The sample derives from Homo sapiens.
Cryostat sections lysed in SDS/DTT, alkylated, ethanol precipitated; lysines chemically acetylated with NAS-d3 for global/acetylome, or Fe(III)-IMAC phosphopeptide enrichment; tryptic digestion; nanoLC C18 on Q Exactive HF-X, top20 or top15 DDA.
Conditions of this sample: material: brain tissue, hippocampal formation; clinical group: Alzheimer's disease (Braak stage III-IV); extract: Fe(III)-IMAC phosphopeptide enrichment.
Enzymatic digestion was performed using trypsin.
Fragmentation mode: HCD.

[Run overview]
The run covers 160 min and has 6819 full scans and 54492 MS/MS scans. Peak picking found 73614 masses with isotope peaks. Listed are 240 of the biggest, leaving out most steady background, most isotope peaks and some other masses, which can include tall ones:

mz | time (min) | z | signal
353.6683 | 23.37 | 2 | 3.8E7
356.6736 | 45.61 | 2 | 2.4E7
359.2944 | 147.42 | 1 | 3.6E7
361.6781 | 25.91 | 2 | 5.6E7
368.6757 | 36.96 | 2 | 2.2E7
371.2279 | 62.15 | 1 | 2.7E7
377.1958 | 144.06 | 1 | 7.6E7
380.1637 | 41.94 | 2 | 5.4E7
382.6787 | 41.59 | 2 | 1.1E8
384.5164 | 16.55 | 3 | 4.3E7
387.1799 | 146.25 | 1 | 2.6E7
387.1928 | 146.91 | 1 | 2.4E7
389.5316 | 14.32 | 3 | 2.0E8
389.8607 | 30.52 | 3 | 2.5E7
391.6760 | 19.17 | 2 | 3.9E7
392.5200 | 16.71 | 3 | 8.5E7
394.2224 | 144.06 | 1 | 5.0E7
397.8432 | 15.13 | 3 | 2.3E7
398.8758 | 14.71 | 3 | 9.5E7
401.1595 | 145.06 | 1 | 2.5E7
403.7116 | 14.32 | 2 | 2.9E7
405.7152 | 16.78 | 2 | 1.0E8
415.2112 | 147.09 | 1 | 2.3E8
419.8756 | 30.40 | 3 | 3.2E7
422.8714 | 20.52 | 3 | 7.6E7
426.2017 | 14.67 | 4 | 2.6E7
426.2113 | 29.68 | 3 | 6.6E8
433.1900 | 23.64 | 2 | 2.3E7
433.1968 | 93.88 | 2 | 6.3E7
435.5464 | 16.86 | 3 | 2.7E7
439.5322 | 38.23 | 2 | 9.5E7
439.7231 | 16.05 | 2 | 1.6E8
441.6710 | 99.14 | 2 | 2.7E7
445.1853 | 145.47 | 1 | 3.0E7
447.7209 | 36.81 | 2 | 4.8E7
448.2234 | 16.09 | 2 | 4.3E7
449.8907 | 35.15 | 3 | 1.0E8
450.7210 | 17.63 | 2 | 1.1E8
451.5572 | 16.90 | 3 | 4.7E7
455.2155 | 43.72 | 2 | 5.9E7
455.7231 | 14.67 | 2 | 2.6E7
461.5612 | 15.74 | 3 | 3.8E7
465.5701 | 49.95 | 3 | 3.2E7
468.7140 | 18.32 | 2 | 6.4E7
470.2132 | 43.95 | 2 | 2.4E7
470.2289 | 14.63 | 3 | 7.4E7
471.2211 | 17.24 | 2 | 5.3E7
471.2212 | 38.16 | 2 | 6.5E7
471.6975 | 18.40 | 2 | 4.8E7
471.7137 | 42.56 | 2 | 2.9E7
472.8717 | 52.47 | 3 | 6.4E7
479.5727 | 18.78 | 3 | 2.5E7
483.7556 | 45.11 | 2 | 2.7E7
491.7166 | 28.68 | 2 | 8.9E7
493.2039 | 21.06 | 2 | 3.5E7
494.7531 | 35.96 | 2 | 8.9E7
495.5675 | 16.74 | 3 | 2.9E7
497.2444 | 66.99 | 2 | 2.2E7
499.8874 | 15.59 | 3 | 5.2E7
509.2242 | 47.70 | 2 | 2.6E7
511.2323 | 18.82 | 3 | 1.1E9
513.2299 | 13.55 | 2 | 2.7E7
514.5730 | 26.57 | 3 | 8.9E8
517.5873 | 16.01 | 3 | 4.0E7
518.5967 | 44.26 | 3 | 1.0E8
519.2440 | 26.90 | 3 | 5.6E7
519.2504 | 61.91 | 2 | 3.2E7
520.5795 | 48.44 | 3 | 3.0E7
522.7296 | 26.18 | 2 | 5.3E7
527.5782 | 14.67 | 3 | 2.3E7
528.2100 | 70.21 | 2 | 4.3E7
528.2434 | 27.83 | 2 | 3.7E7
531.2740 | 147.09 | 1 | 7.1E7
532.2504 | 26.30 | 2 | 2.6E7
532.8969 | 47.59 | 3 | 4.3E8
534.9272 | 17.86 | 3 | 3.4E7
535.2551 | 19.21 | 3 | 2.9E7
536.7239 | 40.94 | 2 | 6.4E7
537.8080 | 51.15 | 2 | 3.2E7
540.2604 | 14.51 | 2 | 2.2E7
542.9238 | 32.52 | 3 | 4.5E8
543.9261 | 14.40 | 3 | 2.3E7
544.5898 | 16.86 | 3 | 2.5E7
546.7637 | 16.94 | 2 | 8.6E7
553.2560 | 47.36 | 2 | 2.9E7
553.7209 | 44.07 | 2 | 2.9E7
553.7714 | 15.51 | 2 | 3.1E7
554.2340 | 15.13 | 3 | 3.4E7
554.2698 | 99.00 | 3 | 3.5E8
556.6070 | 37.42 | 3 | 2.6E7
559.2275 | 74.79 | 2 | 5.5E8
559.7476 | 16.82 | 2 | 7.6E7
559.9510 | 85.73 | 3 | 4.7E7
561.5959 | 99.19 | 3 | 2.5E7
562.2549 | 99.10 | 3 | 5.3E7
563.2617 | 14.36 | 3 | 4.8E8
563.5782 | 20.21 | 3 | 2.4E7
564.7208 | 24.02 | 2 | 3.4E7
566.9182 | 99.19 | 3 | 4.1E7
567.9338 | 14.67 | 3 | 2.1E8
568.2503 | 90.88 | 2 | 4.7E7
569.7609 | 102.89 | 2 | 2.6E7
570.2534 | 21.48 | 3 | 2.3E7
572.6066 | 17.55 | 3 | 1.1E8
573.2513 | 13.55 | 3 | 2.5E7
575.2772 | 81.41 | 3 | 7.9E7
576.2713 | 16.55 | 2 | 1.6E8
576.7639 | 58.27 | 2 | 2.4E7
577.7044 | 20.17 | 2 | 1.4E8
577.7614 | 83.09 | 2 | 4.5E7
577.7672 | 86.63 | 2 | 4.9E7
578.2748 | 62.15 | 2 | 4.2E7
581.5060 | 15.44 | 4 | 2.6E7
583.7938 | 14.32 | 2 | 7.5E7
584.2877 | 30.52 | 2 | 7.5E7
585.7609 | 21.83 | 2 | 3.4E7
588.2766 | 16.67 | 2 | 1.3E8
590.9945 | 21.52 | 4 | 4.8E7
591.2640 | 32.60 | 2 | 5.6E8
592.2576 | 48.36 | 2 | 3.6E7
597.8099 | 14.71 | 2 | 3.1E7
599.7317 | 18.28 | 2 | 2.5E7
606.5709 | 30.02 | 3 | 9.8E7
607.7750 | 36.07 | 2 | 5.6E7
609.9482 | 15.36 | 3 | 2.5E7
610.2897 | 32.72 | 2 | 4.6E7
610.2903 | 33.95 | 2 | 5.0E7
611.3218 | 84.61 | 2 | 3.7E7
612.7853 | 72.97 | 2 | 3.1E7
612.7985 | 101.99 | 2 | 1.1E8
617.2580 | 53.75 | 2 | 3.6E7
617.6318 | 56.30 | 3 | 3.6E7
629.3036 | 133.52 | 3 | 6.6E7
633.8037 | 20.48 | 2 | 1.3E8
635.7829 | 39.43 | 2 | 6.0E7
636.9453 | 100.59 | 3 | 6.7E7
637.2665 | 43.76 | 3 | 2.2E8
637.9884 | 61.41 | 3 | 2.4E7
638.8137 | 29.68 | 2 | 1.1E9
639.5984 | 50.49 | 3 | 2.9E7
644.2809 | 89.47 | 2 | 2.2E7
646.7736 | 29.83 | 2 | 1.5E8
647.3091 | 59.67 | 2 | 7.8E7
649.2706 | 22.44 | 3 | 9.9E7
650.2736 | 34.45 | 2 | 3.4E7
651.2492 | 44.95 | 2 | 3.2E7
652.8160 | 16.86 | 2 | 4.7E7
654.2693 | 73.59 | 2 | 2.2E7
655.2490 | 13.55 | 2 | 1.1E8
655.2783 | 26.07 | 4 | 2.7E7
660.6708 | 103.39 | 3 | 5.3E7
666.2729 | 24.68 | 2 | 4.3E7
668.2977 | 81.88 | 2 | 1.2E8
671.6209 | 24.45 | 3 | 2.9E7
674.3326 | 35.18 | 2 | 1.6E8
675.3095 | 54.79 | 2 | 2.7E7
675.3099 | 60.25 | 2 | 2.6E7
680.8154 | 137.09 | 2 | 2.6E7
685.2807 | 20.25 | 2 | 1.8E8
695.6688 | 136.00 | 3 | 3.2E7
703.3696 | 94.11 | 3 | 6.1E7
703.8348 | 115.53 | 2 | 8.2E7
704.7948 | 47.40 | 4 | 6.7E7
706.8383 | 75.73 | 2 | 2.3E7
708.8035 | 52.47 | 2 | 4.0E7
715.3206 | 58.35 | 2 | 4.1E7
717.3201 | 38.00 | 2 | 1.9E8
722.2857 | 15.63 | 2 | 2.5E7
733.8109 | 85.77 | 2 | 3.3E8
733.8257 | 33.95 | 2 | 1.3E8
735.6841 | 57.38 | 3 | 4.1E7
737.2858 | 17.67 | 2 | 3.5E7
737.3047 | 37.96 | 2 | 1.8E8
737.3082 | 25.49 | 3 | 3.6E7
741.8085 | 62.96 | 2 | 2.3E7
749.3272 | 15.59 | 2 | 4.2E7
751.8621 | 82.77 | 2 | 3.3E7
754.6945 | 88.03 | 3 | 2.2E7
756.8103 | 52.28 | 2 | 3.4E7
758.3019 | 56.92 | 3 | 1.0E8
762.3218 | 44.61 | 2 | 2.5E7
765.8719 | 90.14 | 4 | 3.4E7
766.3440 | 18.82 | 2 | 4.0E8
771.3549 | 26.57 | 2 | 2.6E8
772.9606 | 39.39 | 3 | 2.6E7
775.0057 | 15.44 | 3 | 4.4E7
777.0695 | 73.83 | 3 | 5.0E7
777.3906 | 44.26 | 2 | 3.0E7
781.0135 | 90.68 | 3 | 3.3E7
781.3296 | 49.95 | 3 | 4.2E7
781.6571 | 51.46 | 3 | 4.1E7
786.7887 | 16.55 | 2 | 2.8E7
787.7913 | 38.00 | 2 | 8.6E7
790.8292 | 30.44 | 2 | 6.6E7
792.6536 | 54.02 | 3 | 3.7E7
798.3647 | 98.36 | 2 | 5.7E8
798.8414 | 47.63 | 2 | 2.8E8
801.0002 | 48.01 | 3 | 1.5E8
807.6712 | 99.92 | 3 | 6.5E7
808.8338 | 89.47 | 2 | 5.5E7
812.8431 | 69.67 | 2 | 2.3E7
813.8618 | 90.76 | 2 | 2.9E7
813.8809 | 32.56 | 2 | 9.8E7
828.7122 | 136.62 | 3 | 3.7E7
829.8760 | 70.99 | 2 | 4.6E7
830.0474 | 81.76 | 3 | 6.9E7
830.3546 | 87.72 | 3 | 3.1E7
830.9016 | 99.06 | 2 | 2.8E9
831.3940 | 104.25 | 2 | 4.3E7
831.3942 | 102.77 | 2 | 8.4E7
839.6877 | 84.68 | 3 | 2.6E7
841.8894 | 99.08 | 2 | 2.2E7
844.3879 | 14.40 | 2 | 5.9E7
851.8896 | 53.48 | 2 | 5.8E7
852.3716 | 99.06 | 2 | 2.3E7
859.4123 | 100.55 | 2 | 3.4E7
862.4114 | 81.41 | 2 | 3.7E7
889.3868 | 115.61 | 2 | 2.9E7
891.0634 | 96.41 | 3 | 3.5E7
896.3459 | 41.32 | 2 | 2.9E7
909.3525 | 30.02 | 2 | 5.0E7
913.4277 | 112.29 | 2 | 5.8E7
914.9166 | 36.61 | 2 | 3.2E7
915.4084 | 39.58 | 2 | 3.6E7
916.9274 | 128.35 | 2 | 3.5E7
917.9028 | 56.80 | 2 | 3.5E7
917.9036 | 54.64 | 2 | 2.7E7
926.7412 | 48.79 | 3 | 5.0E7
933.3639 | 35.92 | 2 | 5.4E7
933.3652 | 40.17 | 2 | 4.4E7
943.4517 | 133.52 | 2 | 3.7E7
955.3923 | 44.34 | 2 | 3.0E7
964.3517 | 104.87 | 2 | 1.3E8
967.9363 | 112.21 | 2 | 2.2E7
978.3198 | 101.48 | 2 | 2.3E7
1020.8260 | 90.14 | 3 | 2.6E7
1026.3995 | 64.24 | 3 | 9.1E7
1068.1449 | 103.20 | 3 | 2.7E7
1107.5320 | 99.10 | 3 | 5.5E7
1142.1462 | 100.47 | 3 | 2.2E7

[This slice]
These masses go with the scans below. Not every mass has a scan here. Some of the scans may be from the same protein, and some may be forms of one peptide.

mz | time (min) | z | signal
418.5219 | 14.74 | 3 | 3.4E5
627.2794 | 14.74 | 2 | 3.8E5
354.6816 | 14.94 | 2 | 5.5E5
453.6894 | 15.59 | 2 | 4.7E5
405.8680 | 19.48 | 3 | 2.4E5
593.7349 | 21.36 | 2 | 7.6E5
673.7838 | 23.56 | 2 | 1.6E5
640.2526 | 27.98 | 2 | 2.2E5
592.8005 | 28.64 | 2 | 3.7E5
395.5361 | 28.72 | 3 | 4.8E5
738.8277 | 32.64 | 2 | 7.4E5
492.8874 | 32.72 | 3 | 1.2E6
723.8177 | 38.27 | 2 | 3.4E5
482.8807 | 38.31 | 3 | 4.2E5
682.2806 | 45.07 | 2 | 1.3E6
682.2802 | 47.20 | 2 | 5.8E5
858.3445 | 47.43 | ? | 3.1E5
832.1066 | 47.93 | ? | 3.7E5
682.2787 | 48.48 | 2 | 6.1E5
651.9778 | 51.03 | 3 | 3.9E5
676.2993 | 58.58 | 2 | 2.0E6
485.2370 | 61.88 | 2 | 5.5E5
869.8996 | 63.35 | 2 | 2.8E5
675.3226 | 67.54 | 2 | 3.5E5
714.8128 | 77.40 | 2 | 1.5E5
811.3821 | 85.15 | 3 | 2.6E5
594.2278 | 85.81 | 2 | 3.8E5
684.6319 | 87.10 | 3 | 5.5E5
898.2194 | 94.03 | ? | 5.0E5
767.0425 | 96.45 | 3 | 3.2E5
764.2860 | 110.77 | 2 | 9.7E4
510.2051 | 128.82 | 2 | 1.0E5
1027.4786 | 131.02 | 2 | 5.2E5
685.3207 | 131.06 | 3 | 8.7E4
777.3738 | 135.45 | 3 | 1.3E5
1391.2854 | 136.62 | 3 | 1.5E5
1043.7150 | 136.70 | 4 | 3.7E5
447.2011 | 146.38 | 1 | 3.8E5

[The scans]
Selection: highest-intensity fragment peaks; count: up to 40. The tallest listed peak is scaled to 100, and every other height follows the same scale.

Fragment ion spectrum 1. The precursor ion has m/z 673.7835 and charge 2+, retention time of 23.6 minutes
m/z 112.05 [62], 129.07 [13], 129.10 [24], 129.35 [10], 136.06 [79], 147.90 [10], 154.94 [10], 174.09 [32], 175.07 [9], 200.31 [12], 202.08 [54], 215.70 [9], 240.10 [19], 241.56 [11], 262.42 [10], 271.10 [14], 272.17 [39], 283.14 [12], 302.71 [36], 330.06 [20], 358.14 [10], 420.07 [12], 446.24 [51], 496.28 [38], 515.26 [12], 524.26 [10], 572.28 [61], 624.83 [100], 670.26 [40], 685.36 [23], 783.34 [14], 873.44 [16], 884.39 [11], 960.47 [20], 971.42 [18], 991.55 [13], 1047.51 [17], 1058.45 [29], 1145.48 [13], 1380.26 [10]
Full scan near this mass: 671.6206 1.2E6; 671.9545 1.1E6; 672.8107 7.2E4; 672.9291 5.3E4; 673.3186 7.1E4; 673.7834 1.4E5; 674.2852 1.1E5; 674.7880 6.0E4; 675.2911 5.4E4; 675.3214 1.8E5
Matched peaks:
446.24 y_4
670.26 y_6 +GS(ph)
783.34 y_7 +I
884.39 y_8 +T
971.42 y_9 +S
1058.45 y_10 +S
1145.48 y_11 +S
202.08 b_2 +NS
515.26 y_5-H3PO4
572.28 y_6-H3PO4
685.36 y_7-H3PO4
873.44 y_9-H3PO4
960.47 y_10-H3PO4
1047.51 y_11-H3PO4
524.26 y_11-H3PO4++
271.10 b_3-H2O
358.14 b_4-H2O
174.09 a_2
175.07 internal-SS
Putative peptide: NSSSSTIGS(ph)PSSR, almost certain

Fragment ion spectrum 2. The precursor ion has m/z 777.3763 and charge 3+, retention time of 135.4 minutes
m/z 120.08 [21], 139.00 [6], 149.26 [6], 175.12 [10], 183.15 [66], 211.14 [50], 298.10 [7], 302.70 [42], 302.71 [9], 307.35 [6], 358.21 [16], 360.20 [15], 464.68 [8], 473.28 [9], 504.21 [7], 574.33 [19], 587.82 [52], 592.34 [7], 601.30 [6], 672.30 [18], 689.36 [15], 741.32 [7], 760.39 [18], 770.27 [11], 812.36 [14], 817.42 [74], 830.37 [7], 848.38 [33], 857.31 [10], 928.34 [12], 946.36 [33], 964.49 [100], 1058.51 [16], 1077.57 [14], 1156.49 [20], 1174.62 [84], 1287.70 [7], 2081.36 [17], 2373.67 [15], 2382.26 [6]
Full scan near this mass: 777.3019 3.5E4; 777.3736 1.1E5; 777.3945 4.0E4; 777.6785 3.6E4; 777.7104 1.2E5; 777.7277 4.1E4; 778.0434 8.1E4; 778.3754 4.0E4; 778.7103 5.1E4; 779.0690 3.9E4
Matched peaks:
175.12 y_1 +R
360.20 y_3 +GQ
473.28 y_4 +I
574.33 y_5 +T
689.36 y_6 +D
760.39 y_7 +A
817.42 y_8 +G
964.49 y_9 +F
1077.57 y_10 +L
1174.62 y_11 +P
587.82 y_11++
1287.70 y_12 +I
946.36 b_9
1156.49 b_11 +PI
770.27 b_7-H2O
857.31 b_8-H2O
848.38 b_9-H3PO4
928.34 b_9-H2O
1058.51 b_11-H3PO4
183.15 internal-PI-CO
211.14 internal-PI
358.21 internal-PLF
601.30 internal-PLFGAD
120.08 immonium F
Putative peptide: EPES(ph)PPASAPIPLFGADTIGQR, almost certain

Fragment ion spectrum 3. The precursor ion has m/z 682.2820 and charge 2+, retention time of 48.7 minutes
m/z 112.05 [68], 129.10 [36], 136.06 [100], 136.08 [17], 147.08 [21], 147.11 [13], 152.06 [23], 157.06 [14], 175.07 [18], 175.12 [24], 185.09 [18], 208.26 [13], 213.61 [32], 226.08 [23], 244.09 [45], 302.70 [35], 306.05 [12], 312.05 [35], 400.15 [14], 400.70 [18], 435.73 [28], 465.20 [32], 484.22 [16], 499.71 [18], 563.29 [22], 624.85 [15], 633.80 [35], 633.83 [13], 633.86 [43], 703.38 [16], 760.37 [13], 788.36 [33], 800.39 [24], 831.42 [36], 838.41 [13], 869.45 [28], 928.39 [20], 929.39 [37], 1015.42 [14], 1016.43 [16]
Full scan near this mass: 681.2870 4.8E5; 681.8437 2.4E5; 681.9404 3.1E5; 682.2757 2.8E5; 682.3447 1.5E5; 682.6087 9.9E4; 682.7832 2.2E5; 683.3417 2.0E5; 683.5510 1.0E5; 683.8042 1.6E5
Matched peaks:
175.12 y_1 +R
563.29 y_5
928.39 y_8 +PTS(ph)
1015.42 y_9 +S
175.07 b_2 +SS
157.06 b_2-H2O
244.09 b_3-H2O
147.08 a_2
1016.43 y_9 isotope
Putative peptide: SSSSSPTS(ph)PGSFR, more likely than not / SSSSSPT(ph)SPGSFR, less likely / SSSSS(ph)PTSPGSFR, less likely
The doubt is over which residue is modified.

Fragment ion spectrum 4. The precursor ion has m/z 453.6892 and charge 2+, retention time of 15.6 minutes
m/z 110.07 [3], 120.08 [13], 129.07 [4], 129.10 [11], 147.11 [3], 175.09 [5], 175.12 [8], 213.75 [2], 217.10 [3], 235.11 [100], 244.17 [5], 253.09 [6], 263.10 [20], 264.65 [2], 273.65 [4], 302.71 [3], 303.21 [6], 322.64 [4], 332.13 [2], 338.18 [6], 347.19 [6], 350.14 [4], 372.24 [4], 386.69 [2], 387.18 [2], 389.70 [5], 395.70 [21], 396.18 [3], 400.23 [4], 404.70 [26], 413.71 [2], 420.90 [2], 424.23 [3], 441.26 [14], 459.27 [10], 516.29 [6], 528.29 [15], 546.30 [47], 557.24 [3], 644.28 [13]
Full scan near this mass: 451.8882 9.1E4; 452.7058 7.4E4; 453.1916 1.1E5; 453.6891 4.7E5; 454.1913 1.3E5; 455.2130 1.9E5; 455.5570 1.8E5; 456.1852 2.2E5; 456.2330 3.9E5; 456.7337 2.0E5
Matched peaks:
175.12 y_1 +R
303.21 y_2 +K
557.24 y_4 +SS(ph)
644.28 y_5 +S
322.64 y_5++
396.18 y_6++ +F
263.10 b_2 +DF
350.14 b_3 +S
372.24 y_3-H3PO4
459.27 y_4-H3PO4
546.30 y_5-H3PO4
273.65 y_5-H3PO4++
347.19 y_6-H3PO4++
332.13 b_3-H2O
235.11 a_2
404.70 precursor-H3PO4++
120.08 immonium F
Putative peptide: DFSSS(ph)KR, more likely than not / DFSS(ph)SKR, less likely
The doubt is over which residue is modified.

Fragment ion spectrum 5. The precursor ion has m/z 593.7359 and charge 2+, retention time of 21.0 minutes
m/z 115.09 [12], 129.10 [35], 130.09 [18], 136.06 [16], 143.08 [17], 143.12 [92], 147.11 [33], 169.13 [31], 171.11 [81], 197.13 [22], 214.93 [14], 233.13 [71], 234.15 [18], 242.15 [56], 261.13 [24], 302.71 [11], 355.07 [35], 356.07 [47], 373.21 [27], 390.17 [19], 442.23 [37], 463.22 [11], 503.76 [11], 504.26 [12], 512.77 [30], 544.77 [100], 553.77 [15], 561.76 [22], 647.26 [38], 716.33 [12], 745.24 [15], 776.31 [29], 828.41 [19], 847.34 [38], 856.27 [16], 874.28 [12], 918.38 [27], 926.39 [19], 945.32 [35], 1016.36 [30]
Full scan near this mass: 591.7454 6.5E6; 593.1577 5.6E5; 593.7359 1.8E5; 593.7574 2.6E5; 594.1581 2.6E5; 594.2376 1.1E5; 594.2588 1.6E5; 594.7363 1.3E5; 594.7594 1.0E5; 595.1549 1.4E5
Matched peaks:
147.11 y_1 +K
234.15 y_2 +S
463.22 y_5 +GGD
745.24 y_7 +DS(ph)
874.28 y_8 +E
945.32 y_9 +A
1016.36 y_10 +A
171.11 b_2 +GL
242.15 b_3 +A
442.23 b_5 +AE
129.10 y_1-H2O
130.09 y_1-NH3
647.26 y_7-H3PO4
776.31 y_8-H3PO4
856.27 y_8-H2O
847.34 y_9-H3PO4
918.38 y_10-H3PO4
143.12 a_2
115.09 internal-AA-CO
143.08 internal-AA
Putative peptide: GLAAEDS(ph)GGDSK, almost certain

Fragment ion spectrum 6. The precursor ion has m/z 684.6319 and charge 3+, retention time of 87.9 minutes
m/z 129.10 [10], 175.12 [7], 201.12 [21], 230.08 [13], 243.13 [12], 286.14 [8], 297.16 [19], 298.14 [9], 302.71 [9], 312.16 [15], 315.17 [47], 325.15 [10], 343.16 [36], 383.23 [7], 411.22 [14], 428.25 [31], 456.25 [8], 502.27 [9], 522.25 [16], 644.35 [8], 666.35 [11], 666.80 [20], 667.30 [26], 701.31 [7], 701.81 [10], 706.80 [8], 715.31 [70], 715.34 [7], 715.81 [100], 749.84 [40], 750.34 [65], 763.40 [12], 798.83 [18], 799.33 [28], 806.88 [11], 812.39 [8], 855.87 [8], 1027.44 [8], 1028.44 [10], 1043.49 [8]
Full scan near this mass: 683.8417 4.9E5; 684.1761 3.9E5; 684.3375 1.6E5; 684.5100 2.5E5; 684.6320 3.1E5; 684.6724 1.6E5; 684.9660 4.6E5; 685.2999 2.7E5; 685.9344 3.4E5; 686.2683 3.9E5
Matched peaks:
175.12 y_1 +R
1027.44 y_8
666.80 y_11++ +PAH
798.83 y_13++ +PS(ph)
230.08 b_3 +GN(deam)G
343.16 b_4 +L
456.25 b_5 +I
701.31 y_12-H3PO4++
749.84 y_13-H3PO4++
325.15 b_4-H2O
315.17 a_4
428.25 a_5
286.14 internal-N(deam)GL
667.30 y_11++ isotope
701.81 y_12-H3PO4++ isotope
750.34 y_13-H3PO4++ isotope
799.33 y_13++ isotope
1028.44 y_8 isotope
Putative peptide: GN(deam)GLIPS(ph)PAHSAHC(cam)SFYR, more likely than not

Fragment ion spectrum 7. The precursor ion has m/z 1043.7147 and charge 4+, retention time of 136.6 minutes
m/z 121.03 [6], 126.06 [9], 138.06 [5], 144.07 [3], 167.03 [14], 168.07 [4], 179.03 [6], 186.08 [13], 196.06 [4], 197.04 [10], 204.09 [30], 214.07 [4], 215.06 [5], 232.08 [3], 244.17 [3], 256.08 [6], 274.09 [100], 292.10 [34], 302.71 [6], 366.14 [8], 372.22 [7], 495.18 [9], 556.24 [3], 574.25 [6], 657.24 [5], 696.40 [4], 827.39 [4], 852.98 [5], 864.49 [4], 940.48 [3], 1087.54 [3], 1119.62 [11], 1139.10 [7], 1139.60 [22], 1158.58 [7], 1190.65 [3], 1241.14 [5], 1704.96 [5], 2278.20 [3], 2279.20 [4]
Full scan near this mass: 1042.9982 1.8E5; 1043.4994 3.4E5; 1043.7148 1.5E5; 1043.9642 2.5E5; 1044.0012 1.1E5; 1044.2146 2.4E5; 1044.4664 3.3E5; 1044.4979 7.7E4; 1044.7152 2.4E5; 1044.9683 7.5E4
Matched peaks: none made
Putative peptide: no peptide assigned

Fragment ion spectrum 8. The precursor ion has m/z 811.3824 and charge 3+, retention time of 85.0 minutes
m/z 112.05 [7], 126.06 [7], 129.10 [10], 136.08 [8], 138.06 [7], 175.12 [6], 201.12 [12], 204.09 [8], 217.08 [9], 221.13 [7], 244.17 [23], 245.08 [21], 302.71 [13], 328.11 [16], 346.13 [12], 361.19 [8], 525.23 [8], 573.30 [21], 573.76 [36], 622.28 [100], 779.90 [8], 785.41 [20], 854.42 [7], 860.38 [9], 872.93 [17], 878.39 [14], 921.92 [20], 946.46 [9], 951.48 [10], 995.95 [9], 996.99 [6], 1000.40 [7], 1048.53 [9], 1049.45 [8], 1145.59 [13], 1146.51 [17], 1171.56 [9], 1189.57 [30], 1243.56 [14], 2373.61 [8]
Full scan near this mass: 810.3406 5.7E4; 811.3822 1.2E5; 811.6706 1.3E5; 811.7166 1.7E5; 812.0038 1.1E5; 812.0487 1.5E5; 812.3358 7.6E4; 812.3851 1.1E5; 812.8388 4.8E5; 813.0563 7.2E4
Matched peaks:
244.17 y_2 +PK
785.41 y_7
1049.45 y_9 +PS(ph)
525.23 y_9++
1146.51 y_10 +P
573.76 y_10++
1243.56 y_11 +P
622.28 y_11++
878.39 b_7
1189.57 b_10 +PLT
129.10 y_1-H2O
854.42 y_8-H3PO4
951.48 y_9-H3PO4
1048.53 y_10-H3PO4
1145.59 y_11-H3PO4
573.30 y_11-H3PO4++
860.38 b_7-H2O
1171.56 b_10-H2O
201.12 a_2
217.08 internal-DE-CO
245.08 internal-DE
136.08 immonium Y
Putative peptide: EVQDKDYPLTPPPS(ph)PTVDEPK, highly likely

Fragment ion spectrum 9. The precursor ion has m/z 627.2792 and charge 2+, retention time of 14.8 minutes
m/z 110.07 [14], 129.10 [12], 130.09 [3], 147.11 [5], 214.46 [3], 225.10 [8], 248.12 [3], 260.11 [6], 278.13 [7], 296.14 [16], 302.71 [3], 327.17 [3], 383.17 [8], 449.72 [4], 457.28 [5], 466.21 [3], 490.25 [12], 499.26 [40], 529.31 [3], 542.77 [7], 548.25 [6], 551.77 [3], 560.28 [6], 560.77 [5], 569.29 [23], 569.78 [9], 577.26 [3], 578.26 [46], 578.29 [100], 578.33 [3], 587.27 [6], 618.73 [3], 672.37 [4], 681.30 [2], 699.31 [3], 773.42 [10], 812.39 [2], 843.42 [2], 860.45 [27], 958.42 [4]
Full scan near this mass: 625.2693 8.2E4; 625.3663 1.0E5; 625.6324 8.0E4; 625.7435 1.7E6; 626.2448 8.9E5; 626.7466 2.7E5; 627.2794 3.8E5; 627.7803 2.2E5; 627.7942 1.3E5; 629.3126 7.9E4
Matched peaks:
147.11 y_1 +K
958.42 y_8
548.25 y_9++ +H
296.14 b_3 +ASH
383.17 b_4 +S
699.31 b_7 +TSQ
812.39 b_8 +L
129.10 y_1-H2O
130.09 y_1-NH3
457.28 y_4-H3PO4
672.37 y_6-H3PO4
773.42 y_7-H3PO4
860.45 y_8-H3PO4
499.26 y_9-H3PO4++
542.77 y_10-H3PO4++
278.13 b_3-H2O
466.21 b_5-H2O
681.30 b_7-H2O
578.29 precursor-H3PO4++
225.10 internal-SH
110.07 immonium H
Putative peptide: ASHSTSQLS(ph)QK, highly likely

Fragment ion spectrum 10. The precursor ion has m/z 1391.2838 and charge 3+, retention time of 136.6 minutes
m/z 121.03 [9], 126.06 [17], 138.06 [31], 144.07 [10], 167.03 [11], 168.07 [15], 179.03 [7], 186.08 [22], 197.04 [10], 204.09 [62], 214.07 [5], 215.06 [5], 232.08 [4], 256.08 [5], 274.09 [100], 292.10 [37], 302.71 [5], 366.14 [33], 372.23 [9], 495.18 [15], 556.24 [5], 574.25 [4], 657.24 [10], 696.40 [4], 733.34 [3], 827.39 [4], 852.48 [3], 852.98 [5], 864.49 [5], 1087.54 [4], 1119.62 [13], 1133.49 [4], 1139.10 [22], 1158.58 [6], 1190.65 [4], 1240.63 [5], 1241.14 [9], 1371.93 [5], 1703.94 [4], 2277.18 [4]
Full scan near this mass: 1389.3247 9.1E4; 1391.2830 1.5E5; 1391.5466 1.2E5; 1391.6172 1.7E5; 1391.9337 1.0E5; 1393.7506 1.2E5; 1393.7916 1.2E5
Matched peaks: none made
Putative peptide: unknown

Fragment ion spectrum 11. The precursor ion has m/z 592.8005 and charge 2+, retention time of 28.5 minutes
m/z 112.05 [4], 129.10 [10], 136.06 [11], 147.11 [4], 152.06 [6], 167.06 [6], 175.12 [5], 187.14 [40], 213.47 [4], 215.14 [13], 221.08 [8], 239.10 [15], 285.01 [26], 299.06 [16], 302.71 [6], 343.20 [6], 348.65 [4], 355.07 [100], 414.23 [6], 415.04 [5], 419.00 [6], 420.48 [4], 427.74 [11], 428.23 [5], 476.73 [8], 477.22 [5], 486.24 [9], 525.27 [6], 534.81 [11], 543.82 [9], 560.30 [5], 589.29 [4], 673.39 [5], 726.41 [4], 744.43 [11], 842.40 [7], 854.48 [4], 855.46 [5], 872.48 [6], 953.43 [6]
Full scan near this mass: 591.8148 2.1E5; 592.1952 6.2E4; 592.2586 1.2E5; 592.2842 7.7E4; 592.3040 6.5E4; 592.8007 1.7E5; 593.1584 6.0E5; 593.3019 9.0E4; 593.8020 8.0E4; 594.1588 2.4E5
Matched peaks:
147.11 y_1 +K
842.40 y_7
215.14 b_2 +TL
343.20 b_3 +Q
414.23 b_4 +A
129.10 y_1-H2O
560.30 y_5-H3PO4
673.39 y_6-H3PO4
744.43 y_7-H3PO4
872.48 y_8-H3PO4
953.43 y_8-NH3
476.73 y_8-H2O++
477.22 y_8-NH3++
187.14 a_2
543.82 precursor-H3PO4++
Putative peptide: TLQALS(ph)SEKK, about even / TLQALSS(ph)EKK, about even
The doubt is over which residue is modified.

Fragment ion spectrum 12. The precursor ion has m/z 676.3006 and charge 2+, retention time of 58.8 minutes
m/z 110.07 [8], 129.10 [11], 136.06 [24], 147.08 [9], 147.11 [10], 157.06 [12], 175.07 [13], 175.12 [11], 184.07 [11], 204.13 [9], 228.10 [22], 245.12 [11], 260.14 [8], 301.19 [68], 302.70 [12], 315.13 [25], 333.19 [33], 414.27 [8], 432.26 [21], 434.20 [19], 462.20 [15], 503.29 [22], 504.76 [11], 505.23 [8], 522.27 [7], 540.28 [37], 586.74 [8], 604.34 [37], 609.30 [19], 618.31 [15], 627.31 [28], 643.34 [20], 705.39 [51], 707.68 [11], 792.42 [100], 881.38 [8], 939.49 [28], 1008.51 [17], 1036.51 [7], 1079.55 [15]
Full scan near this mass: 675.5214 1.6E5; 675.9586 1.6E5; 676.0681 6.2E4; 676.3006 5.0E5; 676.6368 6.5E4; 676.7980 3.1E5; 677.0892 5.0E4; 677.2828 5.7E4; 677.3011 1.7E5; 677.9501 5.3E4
Matched peaks:
175.12 y_1 +R
333.19 y_3 +SA
432.26 y_4 +V
503.29 y_5 +A
604.34 y_6 +T
705.39 y_7 +T
792.42 y_8 +S
939.49 y_9 +F
175.07 b_2 +SS
1008.51 y_10-H3PO4
504.76 y_10-H3PO4++
1079.55 y_11-H3PO4
540.28 y_11-H3PO4++
157.06 b_2-H2O
228.10 b_3-H2O
315.13 b_4-H3PO4
462.20 b_5-H3PO4
147.08 a_2
627.31 precursor-H3PO4++
Putative peptide: SSAS(ph)FSTTAVSAR, almost certain

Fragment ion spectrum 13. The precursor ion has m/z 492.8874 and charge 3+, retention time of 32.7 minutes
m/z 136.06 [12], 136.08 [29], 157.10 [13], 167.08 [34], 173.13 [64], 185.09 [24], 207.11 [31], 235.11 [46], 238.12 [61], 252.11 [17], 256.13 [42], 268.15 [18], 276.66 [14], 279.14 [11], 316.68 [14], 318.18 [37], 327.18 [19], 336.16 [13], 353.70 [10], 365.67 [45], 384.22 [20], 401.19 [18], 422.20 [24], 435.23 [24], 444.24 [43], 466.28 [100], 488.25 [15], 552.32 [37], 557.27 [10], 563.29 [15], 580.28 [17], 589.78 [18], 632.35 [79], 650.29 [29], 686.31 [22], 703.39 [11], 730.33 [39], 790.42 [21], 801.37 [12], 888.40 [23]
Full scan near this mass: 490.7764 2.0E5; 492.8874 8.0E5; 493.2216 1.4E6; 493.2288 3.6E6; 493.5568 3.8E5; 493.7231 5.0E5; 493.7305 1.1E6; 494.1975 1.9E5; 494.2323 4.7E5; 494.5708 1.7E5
Matched peaks:
488.25 y_4
580.28 b_5
557.27 y_5-H3PO4
279.14 y_5-H3PO4++
686.31 y_6-H3PO4
589.78 y_10-H3PO4++
173.13 a_2
Putative peptide: SINHQIES(ph)PSER, highly likely

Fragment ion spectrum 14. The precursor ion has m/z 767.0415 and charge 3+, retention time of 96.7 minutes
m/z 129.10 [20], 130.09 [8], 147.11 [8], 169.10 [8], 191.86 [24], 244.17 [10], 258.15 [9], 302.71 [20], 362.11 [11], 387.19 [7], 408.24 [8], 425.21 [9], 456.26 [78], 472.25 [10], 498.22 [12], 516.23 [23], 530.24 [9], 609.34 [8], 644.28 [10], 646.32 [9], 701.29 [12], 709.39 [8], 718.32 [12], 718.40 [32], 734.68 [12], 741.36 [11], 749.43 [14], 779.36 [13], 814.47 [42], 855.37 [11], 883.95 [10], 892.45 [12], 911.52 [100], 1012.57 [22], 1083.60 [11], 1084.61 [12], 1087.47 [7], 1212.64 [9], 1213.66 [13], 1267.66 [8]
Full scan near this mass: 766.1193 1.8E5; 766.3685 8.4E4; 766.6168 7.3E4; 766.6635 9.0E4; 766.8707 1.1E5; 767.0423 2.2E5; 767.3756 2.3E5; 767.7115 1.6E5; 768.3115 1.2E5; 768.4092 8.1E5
Matched peaks:
147.11 y_1 +K
814.47 y_7
911.52 y_8 +P
456.26 y_8++
1012.57 y_9 +T
1083.60 y_10 +A
1212.64 y_11 +E
892.45 y_16++
258.15 b_2 +EK
387.19 b_3 +E
516.23 b_4 +E
1087.47 b_9
644.28 b_11++ +EA
129.10 y_1-H2O
130.09 y_1-NH3
498.22 b_4-H2O
779.36 b_7-H3PO4
362.11 internal-PPS(ph)
701.29 internal-PPS(ph)PIE
1084.61 y_10 isotope
Putative peptide: EKEEPPS(ph)PIEATPPQSLLEK, almost certain

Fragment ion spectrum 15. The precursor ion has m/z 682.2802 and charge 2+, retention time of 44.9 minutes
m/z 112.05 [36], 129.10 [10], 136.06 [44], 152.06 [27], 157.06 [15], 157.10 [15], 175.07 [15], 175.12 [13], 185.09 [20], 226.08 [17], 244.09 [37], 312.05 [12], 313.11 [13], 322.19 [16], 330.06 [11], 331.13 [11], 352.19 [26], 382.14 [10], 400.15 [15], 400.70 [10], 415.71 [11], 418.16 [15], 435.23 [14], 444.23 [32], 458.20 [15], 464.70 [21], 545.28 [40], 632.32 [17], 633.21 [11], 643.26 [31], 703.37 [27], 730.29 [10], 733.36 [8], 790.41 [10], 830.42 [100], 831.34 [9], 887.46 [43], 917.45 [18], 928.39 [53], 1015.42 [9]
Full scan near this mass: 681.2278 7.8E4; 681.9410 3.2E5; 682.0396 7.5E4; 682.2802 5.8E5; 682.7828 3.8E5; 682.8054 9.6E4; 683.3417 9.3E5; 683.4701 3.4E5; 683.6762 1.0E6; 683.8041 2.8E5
Matched peaks:
175.12 y_1 +R
322.19 y_2 +F
643.26 y_5 +PGS(ph)
730.29 y_6 +S
831.34 y_7 +T
928.39 y_8 +P
464.70 y_8++
1015.42 y_9 +S
175.07 b_2 +SS
545.28 y_5-H3PO4
632.32 y_6-H3PO4
733.36 y_7-H3PO4
830.42 y_8-H3PO4
415.71 y_8-H3PO4++
917.45 y_9-H3PO4
157.06 b_2-H2O
244.09 b_3-H2O
331.13 b_4-H2O
418.16 b_5-H2O
157.10 internal-SP-CO
185.09 internal-SP
Putative peptide: SSSSSPTSPGS(ph)FR, almost certain

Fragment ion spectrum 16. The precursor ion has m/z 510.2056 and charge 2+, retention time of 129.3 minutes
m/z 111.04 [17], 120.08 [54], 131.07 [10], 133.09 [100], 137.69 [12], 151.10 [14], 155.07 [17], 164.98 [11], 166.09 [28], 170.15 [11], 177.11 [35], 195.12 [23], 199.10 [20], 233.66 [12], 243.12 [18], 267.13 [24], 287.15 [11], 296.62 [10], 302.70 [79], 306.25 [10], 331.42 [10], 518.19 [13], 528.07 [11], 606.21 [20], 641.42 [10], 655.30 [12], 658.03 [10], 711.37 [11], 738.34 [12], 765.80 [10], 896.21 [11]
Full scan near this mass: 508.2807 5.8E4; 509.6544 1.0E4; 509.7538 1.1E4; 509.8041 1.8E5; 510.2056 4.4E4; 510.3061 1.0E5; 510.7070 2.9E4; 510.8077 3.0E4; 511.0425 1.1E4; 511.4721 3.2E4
Matched peaks:
166.09 y_1 +F
267.13 y_2 +T
606.21 b_5
655.30 b_6-H3PO4
120.08 immonium F
Putative peptide: HS(ph)GPFFTF, more likely than not

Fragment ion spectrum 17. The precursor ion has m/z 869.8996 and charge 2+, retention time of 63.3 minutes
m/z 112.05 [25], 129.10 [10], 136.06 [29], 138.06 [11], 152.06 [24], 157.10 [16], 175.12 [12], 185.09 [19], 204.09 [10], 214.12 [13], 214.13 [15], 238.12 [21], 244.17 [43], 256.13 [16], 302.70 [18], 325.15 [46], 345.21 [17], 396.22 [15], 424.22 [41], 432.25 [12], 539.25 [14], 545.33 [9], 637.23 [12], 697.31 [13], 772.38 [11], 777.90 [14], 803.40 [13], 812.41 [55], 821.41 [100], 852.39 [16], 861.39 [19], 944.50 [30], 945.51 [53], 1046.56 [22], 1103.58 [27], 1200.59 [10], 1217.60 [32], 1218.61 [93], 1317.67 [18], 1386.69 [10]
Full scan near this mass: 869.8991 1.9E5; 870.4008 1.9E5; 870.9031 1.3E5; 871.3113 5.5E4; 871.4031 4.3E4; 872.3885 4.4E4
Matched peaks:
244.17 y_2 +PK
345.21 y_3 +T
432.25 y_4 +S
545.33 y_5 +L
944.50 y_9
1217.60 y_12 +N(deam)GT
185.09 b_2 +SP
256.13 b_3 +A
637.23 b_6 +S(ph)VN(deam)
129.10 y_1-H2O
238.12 b_3-H2O
325.15 b_4-H3PO4
424.22 b_5-H3PO4
539.25 b_6-H3PO4
697.31 b_8-H3PO4
157.10 a_2
861.39 precursor-NH3++
Putative peptide: SPAS(ph)VN(deam)GTPSSQLSTPK, highly likely

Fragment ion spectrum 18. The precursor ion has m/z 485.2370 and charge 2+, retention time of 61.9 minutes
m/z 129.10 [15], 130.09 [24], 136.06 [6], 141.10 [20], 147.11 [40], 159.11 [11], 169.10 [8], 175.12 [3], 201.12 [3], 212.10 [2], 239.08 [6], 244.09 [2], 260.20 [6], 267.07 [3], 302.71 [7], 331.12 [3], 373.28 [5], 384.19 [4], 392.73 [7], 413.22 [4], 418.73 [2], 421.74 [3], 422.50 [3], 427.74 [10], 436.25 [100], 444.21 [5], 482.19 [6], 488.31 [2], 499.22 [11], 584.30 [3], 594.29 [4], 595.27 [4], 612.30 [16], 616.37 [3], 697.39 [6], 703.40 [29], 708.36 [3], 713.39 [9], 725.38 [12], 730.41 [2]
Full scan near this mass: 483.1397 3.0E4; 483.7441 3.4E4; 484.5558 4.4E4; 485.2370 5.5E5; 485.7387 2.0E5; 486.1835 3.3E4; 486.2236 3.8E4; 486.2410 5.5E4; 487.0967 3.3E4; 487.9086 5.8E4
Matched peaks:
147.11 y_1 +K
260.20 y_2 +I
373.28 y_3 +L
488.31 y_4 +D
616.37 y_5 +Q
703.40 y_6 +S
267.07 b_2 +S(ph)V
129.10 y_1-H2O
130.09 y_1-NH3
392.73 y_7-H2O++
169.10 b_2-H3PO4
384.19 b_4-H3PO4
499.22 b_5-H3PO4
612.30 b_6-H3PO4
725.38 b_7-H3PO4
239.08 a_2
436.25 precursor-H3PO4++
244.09 internal-QD
331.12 internal-SQD
444.21 internal-SQDL
Putative peptide: S(ph)VSQDLIK, almost certain

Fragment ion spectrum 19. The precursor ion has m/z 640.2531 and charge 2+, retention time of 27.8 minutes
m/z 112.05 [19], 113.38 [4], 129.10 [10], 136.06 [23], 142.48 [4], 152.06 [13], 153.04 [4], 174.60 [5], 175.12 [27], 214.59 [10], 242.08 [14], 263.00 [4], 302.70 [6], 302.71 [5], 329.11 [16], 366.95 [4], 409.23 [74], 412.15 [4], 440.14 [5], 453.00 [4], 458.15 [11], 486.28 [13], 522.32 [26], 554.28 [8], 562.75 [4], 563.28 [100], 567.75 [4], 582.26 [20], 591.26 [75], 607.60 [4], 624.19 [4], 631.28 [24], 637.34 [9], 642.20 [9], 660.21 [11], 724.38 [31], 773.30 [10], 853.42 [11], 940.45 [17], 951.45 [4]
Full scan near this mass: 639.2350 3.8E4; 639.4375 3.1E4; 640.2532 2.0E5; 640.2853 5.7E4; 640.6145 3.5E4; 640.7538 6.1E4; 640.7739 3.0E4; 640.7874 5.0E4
Matched peaks:
175.12 y_1 +R
409.23 y_3 +PH
522.32 y_4 +L
637.34 y_5 +D
724.38 y_6 +S
853.42 y_7 +E
940.45 y_8 +S
562.75 y_10-H3PO4++
242.08 b_3-H3PO4
329.11 b_4-H3PO4
458.15 b_5-H3PO4
660.21 b_7-H3PO4
773.30 b_8-H3PO4
591.26 precursor-H3PO4++
Putative peptide: GS(ph)DSESDLPHR, highly likely

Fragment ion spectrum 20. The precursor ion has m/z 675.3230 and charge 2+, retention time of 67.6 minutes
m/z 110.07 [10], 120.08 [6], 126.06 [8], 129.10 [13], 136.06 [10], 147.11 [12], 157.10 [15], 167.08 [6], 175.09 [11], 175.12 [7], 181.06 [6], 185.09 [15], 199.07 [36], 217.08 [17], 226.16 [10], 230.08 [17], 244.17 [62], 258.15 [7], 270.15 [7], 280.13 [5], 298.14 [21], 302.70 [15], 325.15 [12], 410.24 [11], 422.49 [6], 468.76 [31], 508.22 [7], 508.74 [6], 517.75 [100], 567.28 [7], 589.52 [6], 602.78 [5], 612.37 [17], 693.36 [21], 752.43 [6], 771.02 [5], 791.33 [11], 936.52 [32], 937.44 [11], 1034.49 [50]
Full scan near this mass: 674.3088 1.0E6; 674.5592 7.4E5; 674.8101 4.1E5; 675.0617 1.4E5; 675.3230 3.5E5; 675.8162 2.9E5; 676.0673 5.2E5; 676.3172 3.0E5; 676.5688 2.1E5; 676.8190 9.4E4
Matched peaks:
147.11 y_1 +K
244.17 y_2 +P
612.37 y_6
937.44 y_9 +SAS(ph)
1034.49 y_10 +P
517.75 y_10++
567.28 y_11++ +V
217.08 b_2 +ES
129.10 y_1-H2O
226.16 y_2-H2O
752.43 y_8-H3PO4
936.52 y_10-H3PO4
468.76 y_10-H3PO4++
508.74 y_10-H2O++
199.07 b_2-H2O
298.14 b_3-H2O
157.10 internal-PS-CO
167.08 internal-PS-H2O
185.09 internal-PS
Putative peptide: ESVPSAS(ph)PTGIPK, highly likely / ESVPS(ph)ASPTGIPK, less likely
The doubt is over which residue is modified.

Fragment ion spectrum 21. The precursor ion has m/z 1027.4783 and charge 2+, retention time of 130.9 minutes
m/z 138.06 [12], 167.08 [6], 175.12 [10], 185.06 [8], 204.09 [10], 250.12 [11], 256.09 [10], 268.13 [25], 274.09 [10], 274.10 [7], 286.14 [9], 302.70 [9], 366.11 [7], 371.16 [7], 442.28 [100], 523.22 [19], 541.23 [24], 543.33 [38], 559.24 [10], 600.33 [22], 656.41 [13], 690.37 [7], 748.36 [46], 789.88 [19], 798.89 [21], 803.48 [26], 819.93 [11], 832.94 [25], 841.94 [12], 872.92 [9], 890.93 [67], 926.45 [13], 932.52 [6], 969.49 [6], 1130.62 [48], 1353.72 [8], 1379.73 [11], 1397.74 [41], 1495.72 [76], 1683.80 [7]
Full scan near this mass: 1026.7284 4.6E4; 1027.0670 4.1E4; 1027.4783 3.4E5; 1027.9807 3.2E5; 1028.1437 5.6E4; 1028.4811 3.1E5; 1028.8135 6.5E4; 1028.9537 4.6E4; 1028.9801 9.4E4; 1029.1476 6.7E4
Matched peaks:
175.12 y_1 +R
442.28 y_4 +PGL
543.33 y_5 +T
656.41 y_6 +L
803.48 y_7 +F
932.52 y_8 +E
1130.62 y_10 +PT
1495.72 y_13 +PTS(ph)
748.36 y_13++
798.89 y_14++ +T
1683.80 y_15 +S
890.93 y_16++ +P
926.45 y_17++ +A
274.10 b_3 +DSA
371.16 b_4 +P
559.24 b_6 +ST
600.33 y_11-H3PO4++
1397.74 y_13-H3PO4
789.88 y_14-H2O++
841.94 y_16-H3PO4++
185.06 b_2-H2O
256.09 b_3-H2O
541.23 b_6-H2O
268.13 internal-PST-H2O
286.14 internal-PST
366.11 internal-PTS(ph)
Putative peptide: DSAPSTPTS(ph)PTEFLTPGLR, almost certain

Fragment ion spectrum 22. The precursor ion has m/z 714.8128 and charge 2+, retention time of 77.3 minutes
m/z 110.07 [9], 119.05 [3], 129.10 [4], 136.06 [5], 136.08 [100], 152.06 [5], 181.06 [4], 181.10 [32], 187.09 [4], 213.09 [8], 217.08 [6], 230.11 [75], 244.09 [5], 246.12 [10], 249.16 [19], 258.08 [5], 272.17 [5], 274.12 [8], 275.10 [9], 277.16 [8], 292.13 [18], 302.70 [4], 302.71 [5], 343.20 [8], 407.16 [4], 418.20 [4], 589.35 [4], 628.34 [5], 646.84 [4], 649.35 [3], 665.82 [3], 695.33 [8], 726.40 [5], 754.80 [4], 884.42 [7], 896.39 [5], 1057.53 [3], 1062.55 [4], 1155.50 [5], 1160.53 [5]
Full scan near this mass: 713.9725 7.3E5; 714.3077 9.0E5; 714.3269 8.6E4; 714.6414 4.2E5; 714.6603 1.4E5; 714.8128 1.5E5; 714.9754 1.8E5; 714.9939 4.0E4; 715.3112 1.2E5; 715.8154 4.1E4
Matched peaks:
418.20 y_4
628.34 y_6 +PL
896.39 y_8 +TS(ph)
1155.50 y_11 +STA
274.12 b_2 +SW
1057.53 y_11-H3PO4
246.12 a_2
665.82 precursor-H3PO4++
Putative peptide: SWSTATS(ph)PLGGER, about even / SWSTAT(ph)SPLGGER, less likely
The doubt is over which residue is modified.

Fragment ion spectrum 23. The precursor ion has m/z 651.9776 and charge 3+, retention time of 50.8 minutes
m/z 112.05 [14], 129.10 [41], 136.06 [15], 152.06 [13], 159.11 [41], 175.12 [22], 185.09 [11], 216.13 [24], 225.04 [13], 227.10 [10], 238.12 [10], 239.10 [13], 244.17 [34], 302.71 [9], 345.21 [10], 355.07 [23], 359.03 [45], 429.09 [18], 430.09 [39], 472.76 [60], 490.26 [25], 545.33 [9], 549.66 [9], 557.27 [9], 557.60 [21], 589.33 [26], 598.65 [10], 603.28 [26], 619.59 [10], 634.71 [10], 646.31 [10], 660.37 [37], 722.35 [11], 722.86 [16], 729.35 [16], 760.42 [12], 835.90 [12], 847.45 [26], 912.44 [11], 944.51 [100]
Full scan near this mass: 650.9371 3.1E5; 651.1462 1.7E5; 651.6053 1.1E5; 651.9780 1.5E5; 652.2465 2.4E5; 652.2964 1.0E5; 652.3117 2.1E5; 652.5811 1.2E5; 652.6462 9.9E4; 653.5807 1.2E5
Relative to scan 17, the neutral mass is about 215.13 Da heavier. Shared peaks include that scan's y_2, y_3, y_5 and y_9.
Matched peaks:
244.17 y_2 +PK
345.21 y_3 +T
545.33 y_5 +LS
760.42 y_7 +SQ
847.45 y_8 +S
944.51 y_9 +P
472.76 y_9++
216.13 b_2 +SK
129.10 y_1-H2O
729.35 y_15-NH3++
912.44 b_10-H3PO4
646.31 precursor-NH3+++
Putative peptide: SKS(ph)PASVN(deam)GTPSSQLSTPK, highly likely

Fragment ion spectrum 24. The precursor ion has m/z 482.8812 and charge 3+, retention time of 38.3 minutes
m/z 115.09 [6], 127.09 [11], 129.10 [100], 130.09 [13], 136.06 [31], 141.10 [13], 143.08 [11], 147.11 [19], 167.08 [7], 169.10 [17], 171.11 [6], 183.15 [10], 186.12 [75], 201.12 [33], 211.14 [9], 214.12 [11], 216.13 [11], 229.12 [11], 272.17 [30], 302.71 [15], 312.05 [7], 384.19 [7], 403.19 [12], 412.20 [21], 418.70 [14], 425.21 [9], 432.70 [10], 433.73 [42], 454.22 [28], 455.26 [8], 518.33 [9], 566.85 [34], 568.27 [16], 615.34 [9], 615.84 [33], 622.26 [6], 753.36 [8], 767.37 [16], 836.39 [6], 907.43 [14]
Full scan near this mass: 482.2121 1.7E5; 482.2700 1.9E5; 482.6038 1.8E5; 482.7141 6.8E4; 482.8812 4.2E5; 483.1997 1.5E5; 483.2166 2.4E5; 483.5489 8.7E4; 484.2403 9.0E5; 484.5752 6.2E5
Matched peaks:
147.11 y_1 +K
767.37 y_6
384.19 y_6++
214.12 b_2 +NV
129.10 y_1-H2O
130.09 y_1-NH3
836.39 y_7-H3PO4
418.70 y_7-H3PO4++
907.43 y_8-H3PO4
454.22 y_8-H3PO4++
568.27 y_10-H3PO4++
425.21 b_4-NH3
186.12 a_2
Putative peptide: NVDLAS(ph)PEEHQK, highly likely

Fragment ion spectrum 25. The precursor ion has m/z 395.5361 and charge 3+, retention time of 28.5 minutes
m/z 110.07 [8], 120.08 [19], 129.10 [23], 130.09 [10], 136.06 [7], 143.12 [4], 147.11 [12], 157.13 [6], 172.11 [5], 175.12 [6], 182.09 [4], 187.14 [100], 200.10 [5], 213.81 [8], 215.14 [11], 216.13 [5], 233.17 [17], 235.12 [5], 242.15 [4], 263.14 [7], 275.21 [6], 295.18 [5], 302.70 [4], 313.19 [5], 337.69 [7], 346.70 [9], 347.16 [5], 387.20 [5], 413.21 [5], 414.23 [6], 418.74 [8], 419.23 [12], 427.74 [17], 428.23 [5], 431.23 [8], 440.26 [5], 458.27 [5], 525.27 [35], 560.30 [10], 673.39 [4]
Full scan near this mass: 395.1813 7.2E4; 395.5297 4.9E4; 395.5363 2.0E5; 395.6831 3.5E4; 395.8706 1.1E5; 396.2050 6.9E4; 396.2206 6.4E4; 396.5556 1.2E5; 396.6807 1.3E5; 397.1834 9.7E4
Matched peaks:
147.11 y_1 +K
275.21 y_2 +K
215.14 b_2 +TL
414.23 b_4 +QA
129.10 y_1-H2O
130.09 y_1-NH3
560.30 y_5-H3PO4
673.39 y_6-H3PO4
187.14 a_2
313.19 internal-LQA
Putative peptide: TLQALS(ph)SEKK, about even / TLQALSS(ph)EKK, about even
The doubt is over which residue is modified.

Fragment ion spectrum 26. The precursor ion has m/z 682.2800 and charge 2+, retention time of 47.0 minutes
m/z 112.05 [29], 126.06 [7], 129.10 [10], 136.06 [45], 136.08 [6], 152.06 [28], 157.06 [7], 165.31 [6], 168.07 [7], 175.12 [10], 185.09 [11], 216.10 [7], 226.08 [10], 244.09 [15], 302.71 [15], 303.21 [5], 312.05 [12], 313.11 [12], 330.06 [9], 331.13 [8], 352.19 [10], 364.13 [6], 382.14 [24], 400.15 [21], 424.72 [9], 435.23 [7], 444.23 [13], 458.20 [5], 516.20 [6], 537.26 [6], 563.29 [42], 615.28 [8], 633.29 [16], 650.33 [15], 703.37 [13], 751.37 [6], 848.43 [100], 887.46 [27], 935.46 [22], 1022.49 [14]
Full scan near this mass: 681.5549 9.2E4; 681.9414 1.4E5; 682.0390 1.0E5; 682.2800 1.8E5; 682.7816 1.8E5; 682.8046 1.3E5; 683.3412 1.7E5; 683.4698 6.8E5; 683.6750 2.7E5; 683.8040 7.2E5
Matched peaks:
175.12 y_1 +R
563.29 y_5
650.33 y_6 +S
751.37 y_7 +T
848.43 y_8 +P
424.72 y_8++
935.46 y_9 +S
1022.49 y_10 +S
157.06 b_2-H3PO4
244.09 b_3-H3PO4
331.13 b_4-H3PO4
633.29 precursor-H3PO4++
185.09 internal-SP
Putative peptide: SS(ph)SSSPTSPGSFR, about even / S(ph)SSSSPTSPGSFR, about even / SSS(ph)SSPTSPGSFR, less likely
The doubt is over which residue is modified.

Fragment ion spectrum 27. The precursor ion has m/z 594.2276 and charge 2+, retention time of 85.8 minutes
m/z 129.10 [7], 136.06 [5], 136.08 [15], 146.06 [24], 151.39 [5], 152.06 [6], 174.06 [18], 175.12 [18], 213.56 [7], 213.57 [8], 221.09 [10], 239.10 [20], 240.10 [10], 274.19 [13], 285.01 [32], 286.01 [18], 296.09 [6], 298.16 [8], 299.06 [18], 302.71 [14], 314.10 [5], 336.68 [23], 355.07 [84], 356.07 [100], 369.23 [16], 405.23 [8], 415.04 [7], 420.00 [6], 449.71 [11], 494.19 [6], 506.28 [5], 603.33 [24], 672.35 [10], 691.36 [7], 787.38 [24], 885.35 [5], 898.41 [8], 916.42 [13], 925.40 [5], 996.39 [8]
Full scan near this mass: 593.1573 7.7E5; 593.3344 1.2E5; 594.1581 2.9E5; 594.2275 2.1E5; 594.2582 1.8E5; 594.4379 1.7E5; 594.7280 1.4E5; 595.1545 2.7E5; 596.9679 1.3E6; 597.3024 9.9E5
Matched peaks:
175.12 y_1 +R
274.19 y_2 +V
405.23 y_3 +M
506.28 y_4 +T
603.33 y_5 +P
885.35 y_7 +DS(ph)
174.06 b_1 +(ac)-M
672.35 y_6-H3PO4
336.68 y_6-H3PO4++
787.38 y_7-H3PO4
916.42 y_8-H3PO4
996.39 y_8-H2O
146.06 a_1
Putative peptide: (ac)-MEDS(ph)PTMVR, almost certain

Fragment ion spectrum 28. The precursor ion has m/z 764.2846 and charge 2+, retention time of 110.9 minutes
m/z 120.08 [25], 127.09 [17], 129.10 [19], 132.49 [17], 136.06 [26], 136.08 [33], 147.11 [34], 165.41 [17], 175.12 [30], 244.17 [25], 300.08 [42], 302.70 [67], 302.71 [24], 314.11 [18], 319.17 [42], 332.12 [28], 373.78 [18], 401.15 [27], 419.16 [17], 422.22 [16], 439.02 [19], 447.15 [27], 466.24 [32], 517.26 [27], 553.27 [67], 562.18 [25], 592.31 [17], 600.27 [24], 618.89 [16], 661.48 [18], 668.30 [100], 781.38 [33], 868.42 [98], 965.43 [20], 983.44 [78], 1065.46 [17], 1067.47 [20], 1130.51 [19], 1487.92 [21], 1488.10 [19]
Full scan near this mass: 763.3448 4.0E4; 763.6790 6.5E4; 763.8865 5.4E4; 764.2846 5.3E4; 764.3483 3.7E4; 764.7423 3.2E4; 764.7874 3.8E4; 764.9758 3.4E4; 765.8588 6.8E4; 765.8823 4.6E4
Matched peaks:
175.12 y_1 +R
319.17 y_3 +GS
466.24 y_4 +F
553.27 y_5 +S
668.30 y_6 +D
781.38 y_7 +L
868.42 y_8 +S
983.44 y_9 +D
1130.51 y_10 +F
965.43 y_9-H2O
600.27 y_11-H3PO4++
300.08 b_3-H3PO4
447.15 b_4-H3PO4
562.18 b_5-H3PO4
120.08 immonium F
Putative peptide: DDS(ph)FDSLDSFGSR, almost certain

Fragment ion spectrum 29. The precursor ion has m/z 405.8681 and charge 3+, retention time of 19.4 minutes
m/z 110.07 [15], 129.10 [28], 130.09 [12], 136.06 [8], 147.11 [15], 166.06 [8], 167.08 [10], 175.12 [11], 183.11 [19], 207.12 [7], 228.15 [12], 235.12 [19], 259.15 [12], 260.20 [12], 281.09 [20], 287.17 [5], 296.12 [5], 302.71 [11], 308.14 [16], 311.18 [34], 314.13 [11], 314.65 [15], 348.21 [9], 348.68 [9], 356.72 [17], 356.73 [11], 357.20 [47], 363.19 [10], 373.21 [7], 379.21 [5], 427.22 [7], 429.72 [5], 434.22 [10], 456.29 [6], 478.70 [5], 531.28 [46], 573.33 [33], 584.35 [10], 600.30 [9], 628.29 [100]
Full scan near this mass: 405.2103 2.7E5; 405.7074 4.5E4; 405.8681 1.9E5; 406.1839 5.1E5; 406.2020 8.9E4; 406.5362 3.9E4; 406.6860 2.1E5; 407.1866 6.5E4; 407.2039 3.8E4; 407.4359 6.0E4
Matched peaks:
147.11 y_1 +K
260.20 y_2 +L
573.33 y_5 +PSE
287.17 y_5++
228.15 b_2 +RA
478.70 b_8++
129.10 y_1-H2O
130.09 y_1-NH3
311.18 b_3-H3PO4
429.72 b_8-H3PO4++
373.21 precursor-H3PO4+++
296.12 internal-PSE-H2O
314.13 internal-PSE
427.22 internal-PSEL
110.07 immonium H
Putative peptide: RAT(ph)PHPSELK, almost certain

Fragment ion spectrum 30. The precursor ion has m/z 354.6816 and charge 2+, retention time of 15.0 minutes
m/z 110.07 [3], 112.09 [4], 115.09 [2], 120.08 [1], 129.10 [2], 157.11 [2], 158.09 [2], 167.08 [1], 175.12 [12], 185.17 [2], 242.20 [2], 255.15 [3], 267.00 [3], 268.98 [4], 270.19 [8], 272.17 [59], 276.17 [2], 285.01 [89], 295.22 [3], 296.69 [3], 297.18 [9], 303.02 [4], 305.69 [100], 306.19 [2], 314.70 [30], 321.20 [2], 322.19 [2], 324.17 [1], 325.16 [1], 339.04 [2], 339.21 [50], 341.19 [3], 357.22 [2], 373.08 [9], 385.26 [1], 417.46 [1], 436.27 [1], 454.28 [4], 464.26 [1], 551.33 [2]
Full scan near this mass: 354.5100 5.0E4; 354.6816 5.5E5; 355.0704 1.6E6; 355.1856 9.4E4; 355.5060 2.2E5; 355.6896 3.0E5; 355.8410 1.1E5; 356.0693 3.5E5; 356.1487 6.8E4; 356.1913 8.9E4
Matched peaks:
175.12 y_1 +R
272.17 y_2 +P
157.11 y_1-H2O
158.09 y_1-NH3
255.15 y_2-NH3
110.07 immonium H
112.09 immonium R-NH3
Putative peptide: GHAGNPR, more likely than not

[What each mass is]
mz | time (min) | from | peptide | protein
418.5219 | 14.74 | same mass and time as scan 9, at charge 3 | ASHSTSQLS(ph)QK | WDR37
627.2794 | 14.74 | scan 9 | ASHSTSQLS(ph)QK | WDR37
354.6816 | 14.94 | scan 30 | GHAGNPR (uncertain) | SCRIB, if the peptide is right
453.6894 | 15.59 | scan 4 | DFSSS(ph)KR (site uncertain) | STXBP1
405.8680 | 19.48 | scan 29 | RAT(ph)PHPSELK | SCRIB
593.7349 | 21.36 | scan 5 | GLAAEDS(ph)GGDSK | NAA10
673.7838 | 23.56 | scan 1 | NSSSSTIGS(ph)PSSR | VPS13D
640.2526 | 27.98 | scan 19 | GS(ph)DSESDLPHR | LIMCH1
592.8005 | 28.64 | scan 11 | TLQALS(ph)SEKK (site uncertain) | DCLK2
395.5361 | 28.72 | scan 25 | TLQALS(ph)SEKK (site uncertain) | DCLK2
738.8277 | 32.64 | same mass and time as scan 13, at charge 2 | SINHQIES(ph)PSER | LIMCH1
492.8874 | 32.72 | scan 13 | SINHQIES(ph)PSER | LIMCH1
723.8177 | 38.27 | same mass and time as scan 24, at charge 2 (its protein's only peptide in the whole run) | NVDLAS(ph)PEEHQK | PALS1 (rests on one peptide)
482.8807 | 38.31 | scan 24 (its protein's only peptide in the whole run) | NVDLAS(ph)PEEHQK | PALS1 (rests on one peptide)
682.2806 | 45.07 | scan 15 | SSSSSPTSPGS(ph)FR | DCLK2
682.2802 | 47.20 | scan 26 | SS(ph)SSSPTSPGSFR (site uncertain) | DCLK2
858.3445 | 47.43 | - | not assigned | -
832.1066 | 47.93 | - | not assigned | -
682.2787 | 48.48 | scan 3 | SSSSSPTS(ph)PGSFR (site uncertain) | DCLK2
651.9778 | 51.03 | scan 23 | SKS(ph)PASVN(deam)GTPSSQLSTPK | DCLK2
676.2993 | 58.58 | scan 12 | SSAS(ph)FSTTAVSAR | STXBP1
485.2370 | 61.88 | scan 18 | S(ph)VSQDLIK | LIMCH1
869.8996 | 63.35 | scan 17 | SPAS(ph)VN(deam)GTPSSQLSTPK | DCLK2
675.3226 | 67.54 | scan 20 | ESVPSAS(ph)PTGIPK (site uncertain) | VPS13D
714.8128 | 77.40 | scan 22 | SWSTATS(ph)PLGGER (only a guess) | LIMCH1, if the peptide is right
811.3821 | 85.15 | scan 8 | EVQDKDYPLTPPPS(ph)PTVDEPK | VPS13D
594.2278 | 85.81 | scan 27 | (ac)-MEDS(ph)PTMVR | SLC14A1
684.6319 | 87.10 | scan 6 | GN(deam)GLIPS(ph)PAHSAHC(cam)SFYR (uncertain) | DCLK2, if the peptide is right
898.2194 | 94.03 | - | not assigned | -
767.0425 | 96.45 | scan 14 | EKEEPPS(ph)PIEATPPQSLLEK | PHF2
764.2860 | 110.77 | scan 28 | DDS(ph)FDSLDSFGSR | LIMCH1
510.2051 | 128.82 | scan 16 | HS(ph)GPFFTF (uncertain) | DNAJB2, if the peptide is right
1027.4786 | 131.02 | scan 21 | DSAPSTPTS(ph)PTEFLTPGLR | SACS
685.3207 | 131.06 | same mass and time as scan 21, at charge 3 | DSAPSTPTS(ph)PTEFLTPGLR | SACS
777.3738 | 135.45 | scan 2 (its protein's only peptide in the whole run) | EPES(ph)PPASAPIPLFGADTIGQR | TTC28 (rests on one peptide)
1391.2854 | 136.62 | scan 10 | not assigned | -
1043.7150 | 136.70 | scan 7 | not assigned | -
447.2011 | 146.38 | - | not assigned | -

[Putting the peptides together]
- Scans 1, 8 and 20: 3 peptides of Intermembrane lipid transfer protein VPS13D (VPS13D, Q5THJ4). These scans cover residues 1752-1772, 2073-2085 and 3002-3014 of its 4388 residues.
- Scans 3, 11, 15, 17, 23, 25 and 26: 4 peptides of Serine/threonine-protein kinase DCLK2 (DCLK2, Q8N568). These scans cover residues 61-70, 315-333 and 337-349 of its 766 residues. Scan 6 may belong here too.
- Scans 4 and 12: 2 peptides of Syntaxin-binding protein 1 (STXBP1, P61764). These scans cover residues 309-315 and 506-518 of its 594 residues.
- Scans 13, 18, 19 and 28: 4 peptides of LIM and calponin homology domains-containing protein 1 (LIMCH1, Q9UPQ0). These scans cover residues 199-211, 230-240, 377-384 and 966-977 of its 1083 residues. Scan 22 may belong here too.